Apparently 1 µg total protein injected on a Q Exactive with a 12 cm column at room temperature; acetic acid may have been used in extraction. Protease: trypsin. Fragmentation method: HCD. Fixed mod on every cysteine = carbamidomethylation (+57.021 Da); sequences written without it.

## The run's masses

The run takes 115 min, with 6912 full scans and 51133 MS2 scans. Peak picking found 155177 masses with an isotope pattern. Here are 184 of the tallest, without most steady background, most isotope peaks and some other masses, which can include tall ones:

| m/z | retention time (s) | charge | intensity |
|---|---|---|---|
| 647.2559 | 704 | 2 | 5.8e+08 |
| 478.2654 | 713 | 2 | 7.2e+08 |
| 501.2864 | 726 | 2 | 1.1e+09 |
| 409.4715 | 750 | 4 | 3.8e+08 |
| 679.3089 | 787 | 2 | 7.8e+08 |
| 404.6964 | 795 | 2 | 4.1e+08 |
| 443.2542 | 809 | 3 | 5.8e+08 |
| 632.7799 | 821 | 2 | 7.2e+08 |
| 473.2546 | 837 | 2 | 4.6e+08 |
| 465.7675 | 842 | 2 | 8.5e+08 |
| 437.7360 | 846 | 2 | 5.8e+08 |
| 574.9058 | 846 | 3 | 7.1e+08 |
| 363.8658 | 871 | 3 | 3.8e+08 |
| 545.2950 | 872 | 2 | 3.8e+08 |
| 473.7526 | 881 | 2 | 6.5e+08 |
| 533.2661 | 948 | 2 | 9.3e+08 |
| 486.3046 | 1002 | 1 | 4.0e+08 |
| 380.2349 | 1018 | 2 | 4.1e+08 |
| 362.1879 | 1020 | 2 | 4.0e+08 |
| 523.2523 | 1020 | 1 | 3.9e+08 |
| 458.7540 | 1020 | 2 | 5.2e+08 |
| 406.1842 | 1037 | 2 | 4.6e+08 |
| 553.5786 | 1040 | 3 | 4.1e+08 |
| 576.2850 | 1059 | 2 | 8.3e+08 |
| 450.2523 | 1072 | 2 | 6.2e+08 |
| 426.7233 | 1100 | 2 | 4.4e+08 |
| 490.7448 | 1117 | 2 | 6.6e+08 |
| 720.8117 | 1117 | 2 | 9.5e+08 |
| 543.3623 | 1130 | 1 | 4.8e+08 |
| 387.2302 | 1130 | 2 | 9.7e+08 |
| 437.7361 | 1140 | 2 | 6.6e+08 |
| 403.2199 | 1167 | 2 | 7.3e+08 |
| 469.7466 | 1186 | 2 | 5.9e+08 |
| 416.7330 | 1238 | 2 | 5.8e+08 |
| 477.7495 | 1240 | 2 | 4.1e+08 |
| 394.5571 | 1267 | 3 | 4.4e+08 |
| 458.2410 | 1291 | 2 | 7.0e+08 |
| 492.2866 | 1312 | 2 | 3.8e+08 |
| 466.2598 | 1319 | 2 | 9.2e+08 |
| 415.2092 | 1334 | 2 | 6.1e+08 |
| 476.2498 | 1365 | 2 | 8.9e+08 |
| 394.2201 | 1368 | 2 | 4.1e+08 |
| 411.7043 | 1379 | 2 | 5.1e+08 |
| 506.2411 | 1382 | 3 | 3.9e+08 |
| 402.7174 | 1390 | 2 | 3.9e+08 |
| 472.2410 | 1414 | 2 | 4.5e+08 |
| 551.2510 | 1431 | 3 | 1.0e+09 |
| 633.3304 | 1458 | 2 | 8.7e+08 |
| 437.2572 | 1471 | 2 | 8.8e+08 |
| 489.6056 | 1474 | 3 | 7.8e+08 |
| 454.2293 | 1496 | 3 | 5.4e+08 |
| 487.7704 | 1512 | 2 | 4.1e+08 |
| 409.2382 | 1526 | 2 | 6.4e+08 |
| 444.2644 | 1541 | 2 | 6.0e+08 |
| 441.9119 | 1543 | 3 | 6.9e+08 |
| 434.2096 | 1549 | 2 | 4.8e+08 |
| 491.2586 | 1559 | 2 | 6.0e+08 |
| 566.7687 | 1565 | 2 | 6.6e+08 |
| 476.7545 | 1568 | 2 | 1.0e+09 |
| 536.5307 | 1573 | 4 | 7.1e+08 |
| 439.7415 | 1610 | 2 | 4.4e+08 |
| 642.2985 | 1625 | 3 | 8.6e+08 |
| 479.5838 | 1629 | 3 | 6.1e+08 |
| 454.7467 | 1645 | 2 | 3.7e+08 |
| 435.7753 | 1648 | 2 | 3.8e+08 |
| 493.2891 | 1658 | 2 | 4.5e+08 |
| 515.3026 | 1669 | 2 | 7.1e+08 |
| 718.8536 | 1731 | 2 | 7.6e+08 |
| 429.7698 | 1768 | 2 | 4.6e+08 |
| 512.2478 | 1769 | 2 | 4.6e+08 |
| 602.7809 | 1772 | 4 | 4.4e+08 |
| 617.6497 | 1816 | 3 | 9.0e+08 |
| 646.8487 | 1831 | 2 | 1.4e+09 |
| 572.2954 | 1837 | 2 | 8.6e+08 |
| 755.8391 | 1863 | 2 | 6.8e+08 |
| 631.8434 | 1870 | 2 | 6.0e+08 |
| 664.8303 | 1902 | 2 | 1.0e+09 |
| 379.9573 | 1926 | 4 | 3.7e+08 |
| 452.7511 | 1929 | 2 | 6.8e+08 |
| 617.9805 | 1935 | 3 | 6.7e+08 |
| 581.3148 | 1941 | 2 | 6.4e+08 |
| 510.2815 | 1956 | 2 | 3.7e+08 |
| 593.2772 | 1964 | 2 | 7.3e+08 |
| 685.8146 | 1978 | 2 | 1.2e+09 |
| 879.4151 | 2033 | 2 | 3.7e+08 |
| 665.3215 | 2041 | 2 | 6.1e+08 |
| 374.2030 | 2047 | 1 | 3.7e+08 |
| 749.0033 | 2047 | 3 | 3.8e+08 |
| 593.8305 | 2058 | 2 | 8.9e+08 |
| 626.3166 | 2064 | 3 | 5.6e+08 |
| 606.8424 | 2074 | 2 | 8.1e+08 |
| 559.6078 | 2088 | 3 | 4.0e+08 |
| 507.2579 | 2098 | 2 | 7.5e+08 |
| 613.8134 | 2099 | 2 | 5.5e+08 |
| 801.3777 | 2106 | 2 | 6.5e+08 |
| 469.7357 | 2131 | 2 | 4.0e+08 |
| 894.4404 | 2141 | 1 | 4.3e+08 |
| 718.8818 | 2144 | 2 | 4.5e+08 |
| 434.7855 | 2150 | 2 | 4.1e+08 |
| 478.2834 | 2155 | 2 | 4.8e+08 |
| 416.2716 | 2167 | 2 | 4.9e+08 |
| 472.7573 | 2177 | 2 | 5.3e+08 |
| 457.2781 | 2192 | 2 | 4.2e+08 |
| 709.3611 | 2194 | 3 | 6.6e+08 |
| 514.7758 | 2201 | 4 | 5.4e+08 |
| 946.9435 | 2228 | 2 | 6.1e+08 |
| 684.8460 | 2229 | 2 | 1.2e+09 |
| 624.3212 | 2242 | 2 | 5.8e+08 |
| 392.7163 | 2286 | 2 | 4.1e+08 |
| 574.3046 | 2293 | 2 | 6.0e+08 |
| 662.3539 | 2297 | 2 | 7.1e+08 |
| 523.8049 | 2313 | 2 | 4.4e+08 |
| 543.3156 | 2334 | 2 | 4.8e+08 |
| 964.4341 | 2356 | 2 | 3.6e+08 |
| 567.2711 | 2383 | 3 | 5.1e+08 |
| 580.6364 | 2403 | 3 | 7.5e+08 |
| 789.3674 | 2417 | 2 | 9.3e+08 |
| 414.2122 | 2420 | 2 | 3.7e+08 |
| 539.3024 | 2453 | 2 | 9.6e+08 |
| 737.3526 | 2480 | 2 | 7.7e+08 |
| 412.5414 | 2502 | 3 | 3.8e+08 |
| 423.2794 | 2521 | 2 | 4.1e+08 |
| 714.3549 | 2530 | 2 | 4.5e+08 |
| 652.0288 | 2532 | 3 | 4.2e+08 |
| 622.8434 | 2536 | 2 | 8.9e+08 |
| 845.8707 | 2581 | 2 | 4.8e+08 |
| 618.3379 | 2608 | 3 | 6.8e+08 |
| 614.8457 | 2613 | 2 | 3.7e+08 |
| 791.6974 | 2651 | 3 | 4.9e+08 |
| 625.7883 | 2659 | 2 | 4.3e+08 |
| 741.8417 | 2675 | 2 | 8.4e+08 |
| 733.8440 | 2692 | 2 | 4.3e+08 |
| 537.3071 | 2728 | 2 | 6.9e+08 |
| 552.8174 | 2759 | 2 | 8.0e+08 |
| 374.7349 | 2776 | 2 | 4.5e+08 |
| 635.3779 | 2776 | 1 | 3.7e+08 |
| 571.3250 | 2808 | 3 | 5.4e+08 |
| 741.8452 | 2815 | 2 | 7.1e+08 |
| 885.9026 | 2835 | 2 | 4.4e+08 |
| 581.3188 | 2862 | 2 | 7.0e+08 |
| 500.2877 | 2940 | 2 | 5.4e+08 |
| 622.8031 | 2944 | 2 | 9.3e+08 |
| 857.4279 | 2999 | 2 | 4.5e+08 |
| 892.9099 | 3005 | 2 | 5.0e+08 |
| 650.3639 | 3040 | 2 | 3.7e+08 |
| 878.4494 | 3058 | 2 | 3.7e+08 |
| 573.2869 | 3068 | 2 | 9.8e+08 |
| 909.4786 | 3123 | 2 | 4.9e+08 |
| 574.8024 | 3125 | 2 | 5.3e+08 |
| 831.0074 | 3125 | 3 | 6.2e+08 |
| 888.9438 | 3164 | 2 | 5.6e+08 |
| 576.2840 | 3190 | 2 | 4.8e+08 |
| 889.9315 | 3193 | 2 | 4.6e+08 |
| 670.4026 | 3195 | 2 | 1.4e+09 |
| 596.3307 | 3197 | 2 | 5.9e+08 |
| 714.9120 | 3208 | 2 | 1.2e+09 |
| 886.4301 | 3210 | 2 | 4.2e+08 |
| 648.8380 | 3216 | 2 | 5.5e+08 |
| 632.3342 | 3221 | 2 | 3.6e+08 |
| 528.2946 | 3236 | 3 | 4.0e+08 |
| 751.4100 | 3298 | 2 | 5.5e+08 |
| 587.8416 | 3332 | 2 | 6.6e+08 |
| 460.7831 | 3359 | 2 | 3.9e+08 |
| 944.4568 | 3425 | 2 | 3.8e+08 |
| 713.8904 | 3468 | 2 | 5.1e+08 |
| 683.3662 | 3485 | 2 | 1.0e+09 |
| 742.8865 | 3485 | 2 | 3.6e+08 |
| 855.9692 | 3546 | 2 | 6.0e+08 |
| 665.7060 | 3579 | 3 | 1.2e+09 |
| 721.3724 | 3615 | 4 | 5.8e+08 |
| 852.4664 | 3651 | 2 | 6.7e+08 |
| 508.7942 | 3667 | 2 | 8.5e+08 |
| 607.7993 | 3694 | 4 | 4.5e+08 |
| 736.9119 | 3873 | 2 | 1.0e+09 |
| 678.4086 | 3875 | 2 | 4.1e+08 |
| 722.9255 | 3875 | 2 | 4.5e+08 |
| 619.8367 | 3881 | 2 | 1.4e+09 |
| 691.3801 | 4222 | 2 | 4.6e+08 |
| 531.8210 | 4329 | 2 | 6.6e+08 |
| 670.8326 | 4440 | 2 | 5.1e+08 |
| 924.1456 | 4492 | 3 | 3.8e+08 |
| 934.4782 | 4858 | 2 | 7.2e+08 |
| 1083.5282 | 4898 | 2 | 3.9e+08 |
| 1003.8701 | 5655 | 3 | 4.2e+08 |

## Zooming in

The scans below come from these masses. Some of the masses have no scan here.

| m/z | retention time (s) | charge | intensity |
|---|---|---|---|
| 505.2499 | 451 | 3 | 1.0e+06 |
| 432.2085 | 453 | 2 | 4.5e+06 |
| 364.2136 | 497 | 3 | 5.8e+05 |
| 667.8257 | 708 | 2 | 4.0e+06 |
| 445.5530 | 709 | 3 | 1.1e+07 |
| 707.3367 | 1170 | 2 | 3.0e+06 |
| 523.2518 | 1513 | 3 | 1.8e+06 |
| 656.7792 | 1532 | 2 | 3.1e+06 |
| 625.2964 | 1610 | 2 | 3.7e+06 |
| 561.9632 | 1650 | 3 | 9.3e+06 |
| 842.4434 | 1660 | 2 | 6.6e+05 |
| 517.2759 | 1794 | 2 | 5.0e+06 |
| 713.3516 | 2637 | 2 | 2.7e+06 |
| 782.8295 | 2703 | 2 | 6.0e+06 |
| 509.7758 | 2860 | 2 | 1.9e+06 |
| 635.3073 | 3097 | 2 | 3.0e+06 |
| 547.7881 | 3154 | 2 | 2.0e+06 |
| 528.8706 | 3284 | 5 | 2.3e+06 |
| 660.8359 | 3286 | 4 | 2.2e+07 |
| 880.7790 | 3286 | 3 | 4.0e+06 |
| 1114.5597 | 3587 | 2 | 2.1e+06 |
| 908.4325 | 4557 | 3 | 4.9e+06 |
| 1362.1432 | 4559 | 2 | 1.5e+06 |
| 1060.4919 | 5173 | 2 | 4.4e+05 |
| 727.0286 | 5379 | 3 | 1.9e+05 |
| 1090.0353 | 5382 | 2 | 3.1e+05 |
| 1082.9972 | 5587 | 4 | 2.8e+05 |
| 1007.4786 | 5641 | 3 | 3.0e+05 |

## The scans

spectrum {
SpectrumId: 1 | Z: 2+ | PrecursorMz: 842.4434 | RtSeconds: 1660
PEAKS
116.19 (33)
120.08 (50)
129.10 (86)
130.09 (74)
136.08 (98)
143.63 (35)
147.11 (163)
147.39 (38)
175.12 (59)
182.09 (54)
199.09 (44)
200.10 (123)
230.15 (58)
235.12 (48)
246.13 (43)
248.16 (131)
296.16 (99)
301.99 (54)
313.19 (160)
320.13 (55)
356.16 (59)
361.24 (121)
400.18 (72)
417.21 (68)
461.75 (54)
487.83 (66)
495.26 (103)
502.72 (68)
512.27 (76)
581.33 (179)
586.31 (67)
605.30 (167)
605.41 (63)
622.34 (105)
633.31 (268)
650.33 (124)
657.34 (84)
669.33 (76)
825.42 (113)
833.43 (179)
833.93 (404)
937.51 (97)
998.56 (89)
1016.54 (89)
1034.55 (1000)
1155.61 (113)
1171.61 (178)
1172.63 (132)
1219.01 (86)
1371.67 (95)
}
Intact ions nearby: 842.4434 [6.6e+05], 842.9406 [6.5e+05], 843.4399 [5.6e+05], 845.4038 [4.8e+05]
Possible identities: {"QALAEHPPLAGSYTTK": "99%"}
Peak labels:
129.10	y1-H2O
130.09	y1-NH3
136.08	Imm-Y
147.11	y1
182.09	b2-H2O
200.10	b2
230.15	y2-H2O
235.12	internal HP
248.16	y2
296.16	b3-NH3
313.19	b3
495.26	b5-H2O
512.27	y4
586.31	y11 2+
622.34	a6
633.31	b6-NH3
650.33	b6
833.43	precursor-H2O 2+
833.93	precursor-NH3 2+
937.51	y9
1016.54	y10-H2O
1034.55	y10
1171.61	y11
1371.67	y13

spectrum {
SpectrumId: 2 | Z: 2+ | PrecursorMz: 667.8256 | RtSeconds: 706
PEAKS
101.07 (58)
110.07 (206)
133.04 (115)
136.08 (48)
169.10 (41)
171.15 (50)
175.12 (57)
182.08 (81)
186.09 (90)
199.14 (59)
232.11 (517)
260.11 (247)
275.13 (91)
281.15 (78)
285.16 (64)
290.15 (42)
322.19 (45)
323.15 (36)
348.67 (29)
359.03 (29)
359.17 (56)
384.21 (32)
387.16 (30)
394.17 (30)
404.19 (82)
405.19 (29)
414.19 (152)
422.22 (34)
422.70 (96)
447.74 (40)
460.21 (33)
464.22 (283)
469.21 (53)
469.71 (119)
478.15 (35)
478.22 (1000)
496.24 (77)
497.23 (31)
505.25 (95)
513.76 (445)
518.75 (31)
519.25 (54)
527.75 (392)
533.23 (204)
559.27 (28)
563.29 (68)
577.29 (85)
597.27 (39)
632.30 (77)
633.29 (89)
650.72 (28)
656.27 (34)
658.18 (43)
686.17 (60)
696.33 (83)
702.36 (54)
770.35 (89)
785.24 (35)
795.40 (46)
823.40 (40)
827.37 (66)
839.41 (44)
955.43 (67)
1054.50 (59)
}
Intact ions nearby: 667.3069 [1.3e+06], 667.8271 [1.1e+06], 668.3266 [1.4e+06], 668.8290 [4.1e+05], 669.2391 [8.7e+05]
Possible identities: {"CVVHHHGQVVY": "99%"}
Peak labels:
101.07	Imm-Q
110.07	Imm-H
133.04	a1
136.08	Imm-Y
171.15	internal VV-CO
182.08	y1
186.09	internal GQ
199.14	internal VV
232.11	a2
260.11	b2
275.13	internal HH
281.15	y2
285.16	internal GQV
323.15	internal HGQ
359.17	b3
405.19	b7-H2O 2+
414.19	b7 2+
422.22	internal HGQV
460.21	internal HHGQ
469.21	b8-H2O 2+
469.71	b8-NH3 2+
478.22	b8 2+
496.24	b4
518.75	b9-H2O 2+
519.25	b9-NH3 2+
527.75	b9 2+
577.29	b10 2+
633.29	b5
702.36	y6
770.35	b6
827.37	b7
839.41	y7
955.43	b8
1054.50	b9

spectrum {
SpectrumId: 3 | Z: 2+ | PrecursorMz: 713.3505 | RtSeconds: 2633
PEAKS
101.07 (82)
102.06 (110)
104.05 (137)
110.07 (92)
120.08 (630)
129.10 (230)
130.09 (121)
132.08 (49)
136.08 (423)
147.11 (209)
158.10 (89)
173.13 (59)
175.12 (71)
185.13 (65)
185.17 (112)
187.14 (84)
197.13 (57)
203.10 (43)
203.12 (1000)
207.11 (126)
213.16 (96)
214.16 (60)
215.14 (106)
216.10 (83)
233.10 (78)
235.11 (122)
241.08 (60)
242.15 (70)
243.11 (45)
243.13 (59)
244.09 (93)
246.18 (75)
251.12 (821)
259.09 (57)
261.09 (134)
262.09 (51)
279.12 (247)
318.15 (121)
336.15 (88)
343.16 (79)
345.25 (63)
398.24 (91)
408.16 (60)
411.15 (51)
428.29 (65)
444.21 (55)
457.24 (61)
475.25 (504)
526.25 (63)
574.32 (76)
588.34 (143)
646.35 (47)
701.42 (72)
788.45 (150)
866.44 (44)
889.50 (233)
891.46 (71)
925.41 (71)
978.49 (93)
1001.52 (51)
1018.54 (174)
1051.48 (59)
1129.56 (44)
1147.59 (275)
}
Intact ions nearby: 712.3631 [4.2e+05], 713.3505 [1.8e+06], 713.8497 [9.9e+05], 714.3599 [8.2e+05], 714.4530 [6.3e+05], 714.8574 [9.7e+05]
Possible identities: {"FMEETSLNEVVK": "99%"}
Peak labels:
102.06	Imm-E
104.05	Imm-M
120.08	Imm-F
129.10	y1-H2O
130.09	y1-NH3
147.11	y1
246.18	y2
251.12	a2
279.12	b2
343.16	internal NEV
345.25	y3
408.16	b3
444.21	internal SLNE
588.34	y5
701.42	y6
788.45	y7
889.50	y8
1001.52	y9-NH3
1018.54	y9
1147.59	y10
Another precursor seems to contribute: YATLSSMVVPGSSK, charge 2, m/z 713.87; its peaks: b2 235.11, b3 336.15, y5 475.25, y6 574.32, y9 891.46

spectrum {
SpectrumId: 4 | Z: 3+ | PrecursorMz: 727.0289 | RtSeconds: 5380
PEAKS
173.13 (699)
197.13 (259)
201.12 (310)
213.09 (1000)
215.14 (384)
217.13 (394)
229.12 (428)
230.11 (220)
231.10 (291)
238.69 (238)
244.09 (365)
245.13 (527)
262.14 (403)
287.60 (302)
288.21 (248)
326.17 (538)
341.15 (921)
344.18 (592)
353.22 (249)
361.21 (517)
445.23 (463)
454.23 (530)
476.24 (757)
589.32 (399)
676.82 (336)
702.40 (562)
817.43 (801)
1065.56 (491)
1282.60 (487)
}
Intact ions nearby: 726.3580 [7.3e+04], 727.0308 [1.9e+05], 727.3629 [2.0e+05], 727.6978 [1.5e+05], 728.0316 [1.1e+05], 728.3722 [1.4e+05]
Possible identities: {"(+42.01)-TSLTPDQLSETFDLLDVDK": "99%"}
Peak labels:
173.13	internal SL-CO
197.13	internal LT-H2O
201.12	internal SL
213.09	b2-H2O
215.14	internal LT
229.12	internal DL
231.10	b2
244.09	internal DQ
262.14	y2
326.17	b3-H2O
341.15	internal PDQ
344.18	b3
361.21	y3
445.23	b4
454.23	internal PDQL
476.24	y4
589.32	y5
702.40	y6
817.43	y7
1065.56	y9

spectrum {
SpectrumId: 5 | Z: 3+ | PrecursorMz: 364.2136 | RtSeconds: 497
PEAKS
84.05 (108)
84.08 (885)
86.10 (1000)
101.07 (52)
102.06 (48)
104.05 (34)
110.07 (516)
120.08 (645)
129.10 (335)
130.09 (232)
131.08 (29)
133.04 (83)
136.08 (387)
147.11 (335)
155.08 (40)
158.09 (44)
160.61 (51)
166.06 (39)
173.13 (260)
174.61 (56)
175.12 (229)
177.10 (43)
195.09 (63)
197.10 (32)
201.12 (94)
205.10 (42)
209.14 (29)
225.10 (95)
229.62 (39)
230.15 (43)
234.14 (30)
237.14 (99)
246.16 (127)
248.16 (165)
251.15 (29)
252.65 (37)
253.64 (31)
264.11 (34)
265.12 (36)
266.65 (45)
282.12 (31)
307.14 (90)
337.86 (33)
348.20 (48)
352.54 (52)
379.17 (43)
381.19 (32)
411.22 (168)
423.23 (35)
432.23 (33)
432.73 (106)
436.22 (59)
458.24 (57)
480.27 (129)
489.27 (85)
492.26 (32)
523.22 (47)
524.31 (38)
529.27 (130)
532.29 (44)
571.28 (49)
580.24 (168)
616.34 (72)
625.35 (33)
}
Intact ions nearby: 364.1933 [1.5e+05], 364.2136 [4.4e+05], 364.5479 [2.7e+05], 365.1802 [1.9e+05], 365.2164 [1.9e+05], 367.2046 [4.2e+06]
Possible identities: {"KVHTTIYTK": "99%"}
Peak labels:
84.08	Imm-K-NH3
86.10	Imm-L/I
110.07	Imm-H
129.10	y1-H2O
130.09	y1-NH3
136.08	Imm-Y
147.11	y1
174.61	b3-NH3 2+
230.15	y2-H2O
248.16	y2
348.20	b3-NH3
411.22	y3
423.23	y7-H2O 2+
432.23	y7 2+
524.31	y4
625.35	y5

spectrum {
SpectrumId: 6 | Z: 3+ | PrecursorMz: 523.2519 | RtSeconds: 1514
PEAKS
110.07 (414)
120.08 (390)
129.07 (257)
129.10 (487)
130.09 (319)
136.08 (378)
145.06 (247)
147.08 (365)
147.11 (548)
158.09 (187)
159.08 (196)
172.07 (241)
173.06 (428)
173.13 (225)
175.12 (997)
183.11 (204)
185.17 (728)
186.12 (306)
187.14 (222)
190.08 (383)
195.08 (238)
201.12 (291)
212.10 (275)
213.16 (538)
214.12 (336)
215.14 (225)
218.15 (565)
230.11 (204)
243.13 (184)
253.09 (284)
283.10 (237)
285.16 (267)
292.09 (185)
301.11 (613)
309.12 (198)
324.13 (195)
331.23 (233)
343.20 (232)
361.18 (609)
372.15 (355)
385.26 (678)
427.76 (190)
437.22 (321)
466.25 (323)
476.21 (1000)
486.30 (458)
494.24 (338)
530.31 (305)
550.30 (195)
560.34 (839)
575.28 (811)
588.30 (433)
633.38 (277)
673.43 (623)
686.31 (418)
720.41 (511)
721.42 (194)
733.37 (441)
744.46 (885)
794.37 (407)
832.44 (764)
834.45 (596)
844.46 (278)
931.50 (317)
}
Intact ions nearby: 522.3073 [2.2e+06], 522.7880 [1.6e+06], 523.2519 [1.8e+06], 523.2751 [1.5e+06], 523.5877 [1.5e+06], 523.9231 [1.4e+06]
Possible identities: {"LAHDLEDAQVDADR": "99%"}
Peak labels:
110.07	Imm-H
158.09	y1-NH3
175.12	y1
324.13	internal AHD
361.18	y3
437.22	b4
476.21	y4
550.30	b5
575.28	y5
686.31	y6-NH3
794.37	b7
Another precursor seems to contribute: NPNSFTPIR, charge 2, m/z 523.28; its peaks: b2 212.10, y3 385.26, y4 486.30, y5 633.38, y6 720.41, y7 834.45, y8 931.50

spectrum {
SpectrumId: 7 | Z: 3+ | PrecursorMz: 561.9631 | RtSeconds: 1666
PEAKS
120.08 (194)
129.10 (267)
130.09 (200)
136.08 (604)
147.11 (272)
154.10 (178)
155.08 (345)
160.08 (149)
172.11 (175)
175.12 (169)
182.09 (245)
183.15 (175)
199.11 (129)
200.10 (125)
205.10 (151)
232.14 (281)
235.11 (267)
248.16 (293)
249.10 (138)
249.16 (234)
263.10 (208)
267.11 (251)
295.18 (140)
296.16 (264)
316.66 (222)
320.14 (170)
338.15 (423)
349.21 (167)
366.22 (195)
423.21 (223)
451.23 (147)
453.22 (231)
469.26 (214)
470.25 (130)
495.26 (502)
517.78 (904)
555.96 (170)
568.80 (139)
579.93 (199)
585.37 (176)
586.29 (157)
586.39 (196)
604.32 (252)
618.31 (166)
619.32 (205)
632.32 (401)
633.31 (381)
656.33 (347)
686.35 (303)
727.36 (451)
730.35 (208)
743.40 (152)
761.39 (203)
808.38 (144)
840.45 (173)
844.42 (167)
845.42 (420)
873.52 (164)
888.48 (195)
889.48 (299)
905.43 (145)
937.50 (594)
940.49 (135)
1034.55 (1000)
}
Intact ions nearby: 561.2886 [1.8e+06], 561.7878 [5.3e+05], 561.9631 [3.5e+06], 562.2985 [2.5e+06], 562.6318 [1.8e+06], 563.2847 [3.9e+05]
The same neutral mass as scan 1, at another charge and at about the same time. The peaks in common include scan 1's b2, y1, y2, y9 and y10.
Possible identities: {"QALAEHPPLAGSYTTK": "99%"}
Peak labels:
129.10	y1-H2O
130.09	y1-NH3
136.08	Imm-Y
147.11	y1
172.11	a2
182.09	b2-H2O
200.10	b2
248.16	y2
249.10	internal EH-H2O
267.11	internal EH
295.18	b3-H2O
296.16	b3-NH3
316.66	b6-H2O 2+
320.14	internal AEH-H2O
338.15	internal AEH
349.21	y3
366.22	b4-H2O
451.23	internal LAEH
469.26	y9 2+
470.25	b9-H2O 2+
495.26	b5-H2O
517.78	y10 2+
555.96	precursor-H2O 3+
632.32	b6-H2O
656.33	y6
686.35	y13 2+
727.36	y7
730.35	b7-NH3
840.45	y8
937.50	y9
940.49	b9-NH3
1034.55	y10

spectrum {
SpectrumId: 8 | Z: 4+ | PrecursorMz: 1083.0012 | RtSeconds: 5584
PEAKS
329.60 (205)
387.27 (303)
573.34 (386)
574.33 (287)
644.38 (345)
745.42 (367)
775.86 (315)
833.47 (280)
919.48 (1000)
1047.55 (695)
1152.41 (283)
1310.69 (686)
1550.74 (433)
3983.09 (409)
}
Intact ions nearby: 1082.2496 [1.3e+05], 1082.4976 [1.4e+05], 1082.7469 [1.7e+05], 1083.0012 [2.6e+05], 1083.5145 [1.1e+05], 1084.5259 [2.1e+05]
Possible identities: {"AQDVHGNENNMINIQDSDFAVFEALDEDFQSSTAGEVLR as its M+3 isotope": "60%"}
Peak labels:
387.27	y3
573.34	y5
644.38	y6
745.42	y7
775.86	b14 2+
919.48	y9
1047.55	y10

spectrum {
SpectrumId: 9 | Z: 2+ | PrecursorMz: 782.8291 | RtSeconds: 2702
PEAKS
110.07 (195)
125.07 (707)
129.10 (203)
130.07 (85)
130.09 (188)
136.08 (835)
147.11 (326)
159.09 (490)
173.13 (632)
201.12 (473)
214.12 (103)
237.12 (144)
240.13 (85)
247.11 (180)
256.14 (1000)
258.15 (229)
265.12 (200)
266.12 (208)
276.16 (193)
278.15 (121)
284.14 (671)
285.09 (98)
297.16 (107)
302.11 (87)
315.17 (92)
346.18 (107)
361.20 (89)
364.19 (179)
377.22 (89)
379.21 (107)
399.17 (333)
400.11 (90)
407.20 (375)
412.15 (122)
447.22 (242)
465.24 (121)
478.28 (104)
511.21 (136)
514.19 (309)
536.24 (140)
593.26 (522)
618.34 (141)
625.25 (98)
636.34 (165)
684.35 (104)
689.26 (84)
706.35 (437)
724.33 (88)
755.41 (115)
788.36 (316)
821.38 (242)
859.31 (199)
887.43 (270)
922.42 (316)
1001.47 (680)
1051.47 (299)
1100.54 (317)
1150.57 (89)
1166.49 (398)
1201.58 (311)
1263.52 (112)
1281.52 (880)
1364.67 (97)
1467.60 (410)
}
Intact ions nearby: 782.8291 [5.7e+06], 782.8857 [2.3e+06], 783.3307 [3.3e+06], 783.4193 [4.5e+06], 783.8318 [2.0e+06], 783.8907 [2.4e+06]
Possible identities: {"PWDDETDLGEMEK": "99%"}
Peak labels:
129.10	y1-H2O
130.09	y1-NH3
147.11	y1
159.09	Imm-W
256.14	a2
258.15	y2-H2O
276.16	y2
284.14	b2
302.11	internal WD
399.17	b3
407.20	y3
514.19	b4
536.24	y4
593.26	y5
706.35	y6
821.38	y7
859.31	b7
922.42	y8
1051.47	y9
1166.49	y10
1281.52	y11
1467.60	y12

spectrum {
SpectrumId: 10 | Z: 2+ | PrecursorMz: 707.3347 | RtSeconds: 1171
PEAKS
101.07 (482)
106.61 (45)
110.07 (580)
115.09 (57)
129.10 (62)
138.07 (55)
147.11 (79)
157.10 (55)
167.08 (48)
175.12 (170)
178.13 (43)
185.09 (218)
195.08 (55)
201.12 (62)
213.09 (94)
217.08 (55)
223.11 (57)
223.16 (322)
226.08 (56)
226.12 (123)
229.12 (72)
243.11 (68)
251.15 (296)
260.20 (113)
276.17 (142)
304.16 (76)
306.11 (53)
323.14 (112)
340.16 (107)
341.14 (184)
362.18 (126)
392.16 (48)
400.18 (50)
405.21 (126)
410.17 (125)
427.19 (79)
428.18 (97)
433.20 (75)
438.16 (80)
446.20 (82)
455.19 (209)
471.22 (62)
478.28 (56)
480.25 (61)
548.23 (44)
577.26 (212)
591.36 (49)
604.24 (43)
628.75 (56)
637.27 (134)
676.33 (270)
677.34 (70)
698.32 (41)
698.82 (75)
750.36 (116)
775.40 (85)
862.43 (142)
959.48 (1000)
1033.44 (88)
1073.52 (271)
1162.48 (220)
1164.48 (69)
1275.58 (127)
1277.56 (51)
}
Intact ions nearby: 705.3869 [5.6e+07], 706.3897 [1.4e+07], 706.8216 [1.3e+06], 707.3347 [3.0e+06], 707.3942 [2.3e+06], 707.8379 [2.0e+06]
Possible identities: {"DPQNPSVVGDETR": "99%"}
Peak labels:
101.07	Imm-Q
129.10	internal VG-CO
157.10	internal VG
175.12	y1
185.09	a2
195.08	b2-H2O
213.09	b2
226.12	internal PQ
243.11	internal QN
276.17	y2
323.14	b3-H2O
340.16	internal PQN
341.14	b3
405.21	y3
438.16	b4-NH3
455.19	b4
480.25	y9 2+
577.26	y5
676.33	y6
698.82	precursor-NH3 2+
775.40	y7
862.43	y8
959.48	y9
1073.52	y10

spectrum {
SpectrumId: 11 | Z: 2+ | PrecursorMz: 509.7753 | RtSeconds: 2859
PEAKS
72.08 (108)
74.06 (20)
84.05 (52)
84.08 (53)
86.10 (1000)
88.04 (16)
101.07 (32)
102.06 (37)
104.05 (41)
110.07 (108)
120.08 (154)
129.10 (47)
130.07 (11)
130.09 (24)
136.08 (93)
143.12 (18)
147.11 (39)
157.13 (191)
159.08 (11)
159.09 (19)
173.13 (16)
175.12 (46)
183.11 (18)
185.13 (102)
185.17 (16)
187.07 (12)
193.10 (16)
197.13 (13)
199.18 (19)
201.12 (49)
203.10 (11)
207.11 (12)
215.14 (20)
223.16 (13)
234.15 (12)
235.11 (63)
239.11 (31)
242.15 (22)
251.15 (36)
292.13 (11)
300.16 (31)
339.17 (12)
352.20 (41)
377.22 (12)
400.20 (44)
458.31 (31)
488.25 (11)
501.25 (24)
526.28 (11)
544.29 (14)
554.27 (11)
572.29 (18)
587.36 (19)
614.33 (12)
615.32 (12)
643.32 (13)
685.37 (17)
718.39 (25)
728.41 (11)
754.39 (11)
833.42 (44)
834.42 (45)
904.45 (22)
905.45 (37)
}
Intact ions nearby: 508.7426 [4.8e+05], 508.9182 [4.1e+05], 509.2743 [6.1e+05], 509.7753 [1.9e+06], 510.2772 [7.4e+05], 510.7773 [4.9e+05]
Possible identities: {"IAGYITHLM": "80%"}
Peak labels:
74.06	Imm-T
86.10	Imm-L/I
104.05	Imm-M
110.07	Imm-H
136.08	Imm-Y
157.13	a2
185.13	b2
197.13	internal IT-H2O
215.14	internal IT
223.16	internal HL-CO
239.11	internal TH
242.15	b3
251.15	internal HL
292.13	internal AGY
352.20	internal ITH
400.20	y3
501.25	y4
614.33	y5
834.42	y7
905.45	y8

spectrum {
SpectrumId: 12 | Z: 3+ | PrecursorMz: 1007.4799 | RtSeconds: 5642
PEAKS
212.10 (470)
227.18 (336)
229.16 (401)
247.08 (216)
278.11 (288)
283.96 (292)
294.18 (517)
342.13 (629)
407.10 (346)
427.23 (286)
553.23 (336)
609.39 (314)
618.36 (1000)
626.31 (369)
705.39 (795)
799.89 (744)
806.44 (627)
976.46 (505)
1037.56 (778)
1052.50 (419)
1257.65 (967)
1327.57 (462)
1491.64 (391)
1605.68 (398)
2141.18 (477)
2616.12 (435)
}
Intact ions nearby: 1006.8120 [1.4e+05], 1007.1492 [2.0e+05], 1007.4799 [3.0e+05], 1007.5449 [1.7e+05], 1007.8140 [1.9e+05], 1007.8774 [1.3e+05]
Possible identities: {"ILANPQSVVDMFVNYDCDMTSPNLFK as its M+2 isotope": "90%"}
Peak labels:
227.18	b2
294.18	y2
407.10	internal CDM
618.36	y5
626.31	internal PQSVVD
705.39	y6
806.44	y7
1037.56	b10
1052.50	y9
1327.57	y11

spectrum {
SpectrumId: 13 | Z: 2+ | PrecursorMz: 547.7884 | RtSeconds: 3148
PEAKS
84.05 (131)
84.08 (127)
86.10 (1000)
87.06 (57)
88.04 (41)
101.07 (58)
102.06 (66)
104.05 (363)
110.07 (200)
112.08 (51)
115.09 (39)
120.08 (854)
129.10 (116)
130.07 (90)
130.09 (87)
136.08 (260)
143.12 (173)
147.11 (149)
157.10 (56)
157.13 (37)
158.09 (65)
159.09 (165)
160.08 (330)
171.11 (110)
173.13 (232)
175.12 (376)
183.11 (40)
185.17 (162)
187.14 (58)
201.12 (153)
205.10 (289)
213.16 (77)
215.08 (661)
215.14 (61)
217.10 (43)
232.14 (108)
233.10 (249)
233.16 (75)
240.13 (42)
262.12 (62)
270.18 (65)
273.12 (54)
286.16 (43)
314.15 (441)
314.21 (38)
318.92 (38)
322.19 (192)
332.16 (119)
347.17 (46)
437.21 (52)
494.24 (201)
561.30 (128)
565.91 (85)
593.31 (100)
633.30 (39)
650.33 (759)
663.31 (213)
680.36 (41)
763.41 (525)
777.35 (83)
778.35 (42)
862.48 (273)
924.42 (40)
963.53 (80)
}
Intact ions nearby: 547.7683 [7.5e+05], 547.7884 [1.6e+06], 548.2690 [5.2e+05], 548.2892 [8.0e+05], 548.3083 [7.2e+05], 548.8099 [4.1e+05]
Possible identities: {"MTVLGVGFDR": "99%"}
Peak labels:
86.10	Imm-L/I
88.04	Imm-D
104.05	Imm-M
120.08	Imm-F
129.10	internal GV-CO
143.12	internal LG-CO
157.10	internal GV
158.09	y1-NH3
171.11	internal LG
173.13	internal TV-CO
175.12	y1
183.11	internal TV-H2O
185.17	internal VL-CO
201.12	internal TV
205.10	a2
213.16	internal VL
215.08	b2-H2O
233.10	b2
270.18	internal VLG
273.12	y2-NH3
314.15	b3-H2O
314.21	internal TVL
332.16	b3
437.21	y3
494.24	y4
593.31	y5
633.30	y6-NH3
650.33	y6
763.41	y7
862.48	y8
963.53	y9

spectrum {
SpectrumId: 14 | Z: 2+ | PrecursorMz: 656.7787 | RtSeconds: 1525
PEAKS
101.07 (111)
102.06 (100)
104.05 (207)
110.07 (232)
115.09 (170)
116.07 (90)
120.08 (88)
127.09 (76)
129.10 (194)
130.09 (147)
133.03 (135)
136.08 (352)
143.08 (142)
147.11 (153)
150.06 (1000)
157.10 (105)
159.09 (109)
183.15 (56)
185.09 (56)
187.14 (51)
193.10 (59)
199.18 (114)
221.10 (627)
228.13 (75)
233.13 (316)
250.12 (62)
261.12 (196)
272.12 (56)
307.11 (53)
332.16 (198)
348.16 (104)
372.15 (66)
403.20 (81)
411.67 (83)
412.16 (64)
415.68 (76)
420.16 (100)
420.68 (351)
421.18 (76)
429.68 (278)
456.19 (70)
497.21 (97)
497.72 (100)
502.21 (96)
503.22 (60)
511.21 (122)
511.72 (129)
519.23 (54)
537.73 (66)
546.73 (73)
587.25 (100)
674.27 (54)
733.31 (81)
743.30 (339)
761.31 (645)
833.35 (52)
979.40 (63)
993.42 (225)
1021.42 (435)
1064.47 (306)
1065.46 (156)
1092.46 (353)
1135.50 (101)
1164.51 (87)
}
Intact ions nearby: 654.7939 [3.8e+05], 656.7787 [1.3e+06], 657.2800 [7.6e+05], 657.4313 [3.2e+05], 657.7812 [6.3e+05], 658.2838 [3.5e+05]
Possible identities: unassigned

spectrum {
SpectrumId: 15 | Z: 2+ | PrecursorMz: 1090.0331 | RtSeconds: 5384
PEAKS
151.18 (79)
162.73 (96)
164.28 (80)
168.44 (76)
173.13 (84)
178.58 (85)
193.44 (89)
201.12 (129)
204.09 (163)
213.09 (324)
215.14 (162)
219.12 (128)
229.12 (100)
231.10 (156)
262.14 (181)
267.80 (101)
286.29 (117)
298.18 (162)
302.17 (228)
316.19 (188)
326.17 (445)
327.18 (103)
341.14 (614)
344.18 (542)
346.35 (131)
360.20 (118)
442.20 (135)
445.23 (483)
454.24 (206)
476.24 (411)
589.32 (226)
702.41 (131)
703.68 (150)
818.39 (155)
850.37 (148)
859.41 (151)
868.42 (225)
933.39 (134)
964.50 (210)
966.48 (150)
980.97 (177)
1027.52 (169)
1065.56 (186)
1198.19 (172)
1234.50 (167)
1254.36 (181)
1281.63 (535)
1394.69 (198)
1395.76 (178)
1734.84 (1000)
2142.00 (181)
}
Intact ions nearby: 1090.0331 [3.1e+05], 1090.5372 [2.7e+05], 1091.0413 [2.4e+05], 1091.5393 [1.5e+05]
The same neutral mass as scan 4, in a different charge state and at about the same time. The peaks in common include scan 4's b2, b3, b4, y2, y4, y5, y6 and y9.
Possible identities: {"(+42.01)-TSLTPDQLSETFDLLDVDK": "90%"}
Peak labels:
173.13	internal SL-CO
201.12	internal SL
213.09	b2-H2O
215.14	internal LT
231.10	b2
262.14	y2
302.17	internal SLT
316.19	a3
326.17	b3-H2O
341.14	internal PDQ
344.18	b3
445.23	b4
476.24	y4
589.32	y5
702.41	y6
859.41	y15-NH3 2+
964.50	y8
966.48	y17-NH3 2+
1065.56	y9
1281.63	y11
1394.69	y12
1734.84	y15

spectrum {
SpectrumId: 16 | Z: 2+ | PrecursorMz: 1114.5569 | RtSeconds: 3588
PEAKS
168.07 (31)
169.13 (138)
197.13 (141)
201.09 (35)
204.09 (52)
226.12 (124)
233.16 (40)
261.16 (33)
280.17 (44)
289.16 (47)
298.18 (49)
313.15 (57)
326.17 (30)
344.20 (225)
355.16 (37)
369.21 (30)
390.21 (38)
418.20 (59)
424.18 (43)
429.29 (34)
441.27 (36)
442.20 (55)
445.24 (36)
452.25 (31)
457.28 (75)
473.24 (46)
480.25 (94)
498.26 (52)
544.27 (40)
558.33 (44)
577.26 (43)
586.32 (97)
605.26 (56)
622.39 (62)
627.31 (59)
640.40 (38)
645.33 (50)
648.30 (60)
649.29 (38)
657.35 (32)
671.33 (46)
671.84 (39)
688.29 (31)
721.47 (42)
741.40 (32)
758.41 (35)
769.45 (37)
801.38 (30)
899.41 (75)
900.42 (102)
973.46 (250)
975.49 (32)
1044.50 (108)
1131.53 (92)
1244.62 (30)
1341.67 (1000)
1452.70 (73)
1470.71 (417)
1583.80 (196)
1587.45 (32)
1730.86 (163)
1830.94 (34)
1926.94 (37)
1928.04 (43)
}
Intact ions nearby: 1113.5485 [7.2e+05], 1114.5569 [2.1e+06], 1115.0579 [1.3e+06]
Possible identities: {"EATPVFIEPLSAPVETEEGGR": "99%"}
Peak labels:
169.13	internal PV-CO
197.13	internal PV
201.09	b2
233.16	internal FI-CO
261.16	internal FI
280.17	internal TPV-H2O
289.16	y3
298.18	internal TPV
326.17	internal PVE
344.20	internal PVF
369.21	internal ATPV
390.21	internal FIE
418.20	y4
445.24	internal TPVF
457.28	internal PVFI
480.25	b5-H2O
498.26	b5
586.32	internal PVFIE
627.31	b6-H2O
645.33	b6
648.30	y6
671.33	y13 2+
758.41	b7
973.46	y9
1044.50	y10
1131.53	y11
1244.62	y12
1341.67	y13
1452.70	y14-H2O
1470.71	y14
1583.80	y15
1730.86	y16

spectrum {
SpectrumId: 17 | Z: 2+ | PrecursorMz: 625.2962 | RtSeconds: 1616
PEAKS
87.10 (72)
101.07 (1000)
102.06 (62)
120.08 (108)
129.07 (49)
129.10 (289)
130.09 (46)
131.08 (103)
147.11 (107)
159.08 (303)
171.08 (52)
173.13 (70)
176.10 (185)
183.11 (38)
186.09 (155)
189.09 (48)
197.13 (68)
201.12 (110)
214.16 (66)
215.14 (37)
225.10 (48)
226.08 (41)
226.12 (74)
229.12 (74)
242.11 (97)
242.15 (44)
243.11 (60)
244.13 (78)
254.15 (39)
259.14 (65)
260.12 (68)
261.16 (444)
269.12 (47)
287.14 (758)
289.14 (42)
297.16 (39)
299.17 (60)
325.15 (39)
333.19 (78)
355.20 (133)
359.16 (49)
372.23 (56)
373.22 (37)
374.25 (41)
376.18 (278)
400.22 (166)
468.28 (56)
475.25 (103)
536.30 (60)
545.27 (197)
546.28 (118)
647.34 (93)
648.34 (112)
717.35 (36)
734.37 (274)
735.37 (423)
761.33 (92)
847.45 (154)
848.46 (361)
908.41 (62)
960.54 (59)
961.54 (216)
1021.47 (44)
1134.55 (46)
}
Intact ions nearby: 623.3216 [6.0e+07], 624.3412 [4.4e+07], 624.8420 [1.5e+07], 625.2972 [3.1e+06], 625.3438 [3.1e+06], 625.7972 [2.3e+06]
Possible identities: {"QNVFTDPDTGR": "99%"}
Peak labels:
101.07	a1
120.08	Imm-F
225.10	b2-H2O
226.08	b2-NH3
243.11	b2
325.15	b3-NH3
333.19	y3
545.27	y5
908.41	y8
Another precursor seems to contribute: TGQLLSTAVDNK, charge 2, m/z 623.84; its peaks: y1 147.11, b2 159.08, y2 261.16, b3 287.14, y3 376.18, b4 400.22, y4 475.25, y6 647.34, y7 734.37, y8 847.45, y9 960.54

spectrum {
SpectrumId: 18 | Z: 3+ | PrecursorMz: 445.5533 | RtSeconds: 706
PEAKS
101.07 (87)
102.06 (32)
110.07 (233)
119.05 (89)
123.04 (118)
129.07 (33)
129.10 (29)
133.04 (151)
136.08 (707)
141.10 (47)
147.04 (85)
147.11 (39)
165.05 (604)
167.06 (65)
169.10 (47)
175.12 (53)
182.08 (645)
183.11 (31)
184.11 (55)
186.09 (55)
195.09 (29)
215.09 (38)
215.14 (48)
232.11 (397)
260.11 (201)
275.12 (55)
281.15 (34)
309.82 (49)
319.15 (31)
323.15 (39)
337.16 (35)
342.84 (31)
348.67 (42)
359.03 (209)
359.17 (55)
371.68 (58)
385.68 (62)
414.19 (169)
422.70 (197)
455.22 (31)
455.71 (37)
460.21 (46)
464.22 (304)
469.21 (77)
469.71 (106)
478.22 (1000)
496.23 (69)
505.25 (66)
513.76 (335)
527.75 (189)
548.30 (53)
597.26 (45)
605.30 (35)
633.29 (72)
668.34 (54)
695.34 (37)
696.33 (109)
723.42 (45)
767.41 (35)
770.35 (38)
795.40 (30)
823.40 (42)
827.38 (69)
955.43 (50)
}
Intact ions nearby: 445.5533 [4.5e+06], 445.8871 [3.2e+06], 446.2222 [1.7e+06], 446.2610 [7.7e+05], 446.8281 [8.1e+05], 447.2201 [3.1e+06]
The same neutral mass as scan 2, in a different charge state and at about the same time. The peaks in common include that scan's b6, b7, b7 2+, b8, b8 2+, b9 2+, y1 and y2.
Possible identities: {"CVVHHHGQVVY": "99%"}
Peak labels:
101.07	Imm-Q
110.07	Imm-H
133.04	a1
136.08	Imm-Y
182.08	y1
186.09	internal GQ
195.09	internal HG
232.11	a2
260.11	b2
275.12	internal HH
281.15	y2
323.15	internal HGQ
359.17	b3
385.68	b6 2+
414.19	b7 2+
460.21	internal HHGQ
469.21	b8-H2O 2+
469.71	b8-NH3 2+
478.22	b8 2+
496.23	b4
527.75	b9 2+
605.30	a5
633.29	b5
770.35	b6
827.38	b7
955.43	b8

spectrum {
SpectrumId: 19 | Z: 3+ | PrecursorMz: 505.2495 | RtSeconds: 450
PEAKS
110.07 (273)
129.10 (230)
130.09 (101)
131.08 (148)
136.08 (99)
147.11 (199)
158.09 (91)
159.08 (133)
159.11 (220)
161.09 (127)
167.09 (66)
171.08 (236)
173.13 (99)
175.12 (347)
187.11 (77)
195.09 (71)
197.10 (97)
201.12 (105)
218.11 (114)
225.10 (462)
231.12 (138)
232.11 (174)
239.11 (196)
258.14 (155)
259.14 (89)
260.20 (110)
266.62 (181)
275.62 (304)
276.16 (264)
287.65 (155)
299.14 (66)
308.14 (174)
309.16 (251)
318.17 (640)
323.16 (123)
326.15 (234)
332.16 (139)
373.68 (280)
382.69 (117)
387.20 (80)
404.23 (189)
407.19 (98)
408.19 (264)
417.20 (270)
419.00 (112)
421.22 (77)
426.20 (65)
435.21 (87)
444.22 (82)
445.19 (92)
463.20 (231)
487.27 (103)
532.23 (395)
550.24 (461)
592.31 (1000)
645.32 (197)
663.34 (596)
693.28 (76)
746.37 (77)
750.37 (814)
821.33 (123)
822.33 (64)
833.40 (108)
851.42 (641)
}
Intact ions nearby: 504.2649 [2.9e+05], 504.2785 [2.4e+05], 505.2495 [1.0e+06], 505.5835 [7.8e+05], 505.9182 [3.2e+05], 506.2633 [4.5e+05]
Possible identities: {"SHTHSITSASTQTR": "99%"}
Peak labels:
110.07	Imm-H
131.08	internal SA-CO
158.09	y1-NH3
159.08	internal SA
173.13	internal SI-CO
175.12	y1
197.10	a2
201.12	internal SI
225.10	b2
232.11	b4 2+
239.11	internal HT
259.14	y2-NH3
266.62	b5-H2O 2+
275.62	b5 2+
287.65	y5-H2O 2+
308.14	b3-H2O
323.16	b6-H2O 2+
326.15	b3
332.16	b6 2+
373.68	b7-H2O 2+
382.69	b7 2+
387.20	y3-NH3
404.23	y3
417.20	b8-H2O 2+
426.20	b8 2+
445.19	b4-H2O
463.20	b4
487.27	y4-H2O
532.23	b5-H2O
550.24	b5
592.31	y5
663.34	y6
750.37	y7
833.40	b8-H2O
851.42	y8

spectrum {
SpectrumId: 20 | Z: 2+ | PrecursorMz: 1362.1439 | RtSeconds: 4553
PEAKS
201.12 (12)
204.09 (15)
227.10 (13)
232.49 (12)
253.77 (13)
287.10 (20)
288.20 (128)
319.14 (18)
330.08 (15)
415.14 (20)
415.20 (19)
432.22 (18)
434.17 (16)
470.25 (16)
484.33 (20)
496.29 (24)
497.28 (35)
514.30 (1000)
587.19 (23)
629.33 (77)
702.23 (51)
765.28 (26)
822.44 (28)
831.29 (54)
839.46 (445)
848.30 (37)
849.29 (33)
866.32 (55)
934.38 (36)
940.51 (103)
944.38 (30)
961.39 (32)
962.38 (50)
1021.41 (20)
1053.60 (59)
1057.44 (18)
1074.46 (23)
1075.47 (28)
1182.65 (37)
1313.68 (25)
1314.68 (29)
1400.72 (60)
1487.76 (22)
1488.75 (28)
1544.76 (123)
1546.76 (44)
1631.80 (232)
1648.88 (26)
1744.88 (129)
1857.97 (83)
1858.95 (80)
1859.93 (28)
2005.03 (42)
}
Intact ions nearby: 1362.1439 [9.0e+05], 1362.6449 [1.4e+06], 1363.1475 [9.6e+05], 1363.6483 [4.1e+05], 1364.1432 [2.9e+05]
Possible identities: {"TTDDDGNFLLSGSSMELTPIDPELR": "99%"}
Peak labels:
201.12	internal LS
227.10	internal PE
287.10	internal DGN
288.20	y2
319.14	internal GNF
415.14	b4-H2O
432.22	internal GNFL
434.17	internal DGNF
496.29	y4-H2O
497.28	y4-NH3
514.30	y4
587.19	b6-H2O
629.33	y5
702.23	b7-NH3
822.44	y7-NH3
839.46	y7
848.30	b8-H2O
849.29	b8-NH3
866.32	b8
940.51	y8
961.39	b9-H2O
962.38	b9-NH3
1053.60	y9
1074.46	b10-H2O
1075.47	b10-NH3
1182.65	y10
1313.68	y11
1314.68	y11 isotope
1400.72	y12
1487.76	y13
1544.76	y14
1631.80	y15
1744.88	y16
1857.97	y17
2005.03	y18

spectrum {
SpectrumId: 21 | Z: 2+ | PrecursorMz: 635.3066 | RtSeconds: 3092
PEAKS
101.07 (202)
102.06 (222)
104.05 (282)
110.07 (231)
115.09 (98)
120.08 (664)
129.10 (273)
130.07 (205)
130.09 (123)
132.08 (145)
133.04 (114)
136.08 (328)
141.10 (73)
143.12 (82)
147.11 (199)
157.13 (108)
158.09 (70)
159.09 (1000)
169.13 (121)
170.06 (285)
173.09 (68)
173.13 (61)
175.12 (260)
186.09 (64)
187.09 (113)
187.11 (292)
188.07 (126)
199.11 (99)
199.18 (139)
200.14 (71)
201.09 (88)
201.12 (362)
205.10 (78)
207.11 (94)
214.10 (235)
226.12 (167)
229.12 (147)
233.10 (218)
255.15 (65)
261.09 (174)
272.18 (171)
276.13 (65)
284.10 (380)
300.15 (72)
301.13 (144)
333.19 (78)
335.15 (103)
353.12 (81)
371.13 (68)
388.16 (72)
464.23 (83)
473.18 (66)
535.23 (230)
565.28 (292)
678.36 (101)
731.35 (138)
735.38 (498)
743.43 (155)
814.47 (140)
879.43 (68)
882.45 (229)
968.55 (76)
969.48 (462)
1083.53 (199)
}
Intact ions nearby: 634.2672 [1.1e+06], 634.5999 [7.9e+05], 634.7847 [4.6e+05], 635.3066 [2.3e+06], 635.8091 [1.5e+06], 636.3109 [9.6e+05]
Possible identities: {"WNSFGITMGTR": "99%"}
Peak labels:
104.05	Imm-M
120.08	Imm-F
158.09	y1-NH3
159.09	Imm-W
175.12	y1
205.10	internal FG
233.10	internal TM
284.10	b2-NH3
301.13	b2
333.19	y3
388.16	b3
464.23	y4
535.23	b4
565.28	y5
678.36	y6
735.38	y7
882.45	y8
969.48	y9
1083.53	y10

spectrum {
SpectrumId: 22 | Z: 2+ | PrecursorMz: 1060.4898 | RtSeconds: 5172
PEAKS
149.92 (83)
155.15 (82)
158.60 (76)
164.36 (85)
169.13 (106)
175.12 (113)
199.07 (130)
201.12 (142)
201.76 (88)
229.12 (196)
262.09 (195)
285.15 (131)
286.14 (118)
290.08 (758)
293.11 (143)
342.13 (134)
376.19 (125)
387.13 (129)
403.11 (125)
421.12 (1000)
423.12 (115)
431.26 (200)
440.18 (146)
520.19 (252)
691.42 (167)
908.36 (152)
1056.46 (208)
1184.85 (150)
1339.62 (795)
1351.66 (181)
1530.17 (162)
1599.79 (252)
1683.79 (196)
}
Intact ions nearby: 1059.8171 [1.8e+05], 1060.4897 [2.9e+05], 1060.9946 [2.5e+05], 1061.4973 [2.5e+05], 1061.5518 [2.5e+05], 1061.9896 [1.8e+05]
Possible identities: {"CEMVFLPECFDFIGLNK as its M+1 isotope": "90%"}
Peak labels:
262.09	a2
290.08	b2
376.19	internal DFI
387.13	internal PEC
403.11	b3-H2O
421.12	b3
431.26	y4
520.19	b4
691.42	y6
1339.62	y11
1599.79	y13

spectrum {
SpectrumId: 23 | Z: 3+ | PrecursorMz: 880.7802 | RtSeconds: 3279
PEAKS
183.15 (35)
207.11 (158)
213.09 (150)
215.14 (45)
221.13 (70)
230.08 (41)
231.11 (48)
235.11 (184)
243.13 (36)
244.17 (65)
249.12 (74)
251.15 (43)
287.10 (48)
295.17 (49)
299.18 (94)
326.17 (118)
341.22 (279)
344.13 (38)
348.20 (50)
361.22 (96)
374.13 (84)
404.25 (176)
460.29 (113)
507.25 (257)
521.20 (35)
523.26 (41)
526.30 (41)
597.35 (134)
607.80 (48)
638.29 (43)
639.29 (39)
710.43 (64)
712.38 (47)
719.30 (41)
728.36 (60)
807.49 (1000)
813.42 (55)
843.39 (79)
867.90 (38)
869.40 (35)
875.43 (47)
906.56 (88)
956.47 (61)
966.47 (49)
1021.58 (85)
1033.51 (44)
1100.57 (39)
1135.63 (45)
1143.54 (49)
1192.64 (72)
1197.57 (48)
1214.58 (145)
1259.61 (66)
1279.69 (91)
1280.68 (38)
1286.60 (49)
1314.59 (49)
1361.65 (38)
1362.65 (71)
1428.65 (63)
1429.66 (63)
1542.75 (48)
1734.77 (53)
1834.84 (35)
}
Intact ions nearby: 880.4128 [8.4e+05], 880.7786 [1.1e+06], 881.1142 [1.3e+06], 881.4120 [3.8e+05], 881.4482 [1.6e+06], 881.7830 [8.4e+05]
Possible identities: {"FTVNLHTNTADFSGNDVPLHVSVR": "99%"}
Peak labels:
207.11	internal FS-CO
221.13	a2
230.08	internal ND
231.11	b2-H2O
235.11	internal FS
249.12	b2
251.15	internal LH
287.10	internal GND
299.18	y5 2+
348.20	internal PLH
361.22	y3
374.13	internal SGND
404.25	y7 2+
460.29	y4
597.35	y5
607.80	b11 2+
710.43	y6
712.38	b6
807.49	y7
813.42	b7
867.90	b16 2+
906.56	y8
956.47	y18-NH3 2+
1021.58	y9
1033.51	y19 2+
1135.63	y10
1192.64	y11
1197.57	b11-NH3
1214.58	b11
1279.69	y12
1361.65	b12
1734.77	b16

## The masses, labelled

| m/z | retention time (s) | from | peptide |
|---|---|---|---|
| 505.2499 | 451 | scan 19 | SHTHSITSASTQTR |
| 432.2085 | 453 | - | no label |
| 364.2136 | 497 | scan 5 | KVHTTIYTK |
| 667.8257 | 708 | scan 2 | CVVHHHGQVVY |
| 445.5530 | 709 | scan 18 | CVVHHHGQVVY |
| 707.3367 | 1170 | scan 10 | DPQNPSVVGDETR |
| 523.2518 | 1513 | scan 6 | LAHDLEDAQVDADR |
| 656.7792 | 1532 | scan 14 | no label |
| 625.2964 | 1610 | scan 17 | QNVFTDPDTGR |
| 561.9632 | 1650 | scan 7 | QALAEHPPLAGSYTTK |
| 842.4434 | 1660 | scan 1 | QALAEHPPLAGSYTTK |
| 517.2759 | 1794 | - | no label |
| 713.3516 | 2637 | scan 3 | FMEETSLNEVVK |
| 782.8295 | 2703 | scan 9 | PWDDETDLGEMEK |
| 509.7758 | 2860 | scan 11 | IAGYITHLM (uncertain) |
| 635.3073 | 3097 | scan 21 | WNSFGITMGTR |
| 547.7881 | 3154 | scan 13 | MTVLGVGFDR |
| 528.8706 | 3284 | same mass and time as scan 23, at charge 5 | FTVNLHTNTADFSGNDVPLHVSVR |
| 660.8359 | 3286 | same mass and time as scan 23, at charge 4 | FTVNLHTNTADFSGNDVPLHVSVR |
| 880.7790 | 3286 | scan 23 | FTVNLHTNTADFSGNDVPLHVSVR |
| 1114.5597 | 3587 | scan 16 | EATPVFIEPLSAPVETEEGGR |
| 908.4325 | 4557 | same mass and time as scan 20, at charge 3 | TTDDDGNFLLSGSSMELTPIDPELR |
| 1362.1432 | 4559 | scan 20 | TTDDDGNFLLSGSSMELTPIDPELR |
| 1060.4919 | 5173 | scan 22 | CEMVFLPECFDFIGLNK as its M+1 isotope |
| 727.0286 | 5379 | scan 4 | (+42.01)-TSLTPDQLSETFDLLDVDK |
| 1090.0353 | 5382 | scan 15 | (+42.01)-TSLTPDQLSETFDLLDVDK |
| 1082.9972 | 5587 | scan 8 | AQDVHGNENNMINIQDSDFAVFEALDEDFQSSTAGEVLR as its M+3 isotope (uncertain) |
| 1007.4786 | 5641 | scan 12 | ILANPQSVVDMFVNYDCDMTSPNLFK as its M+2 isotope |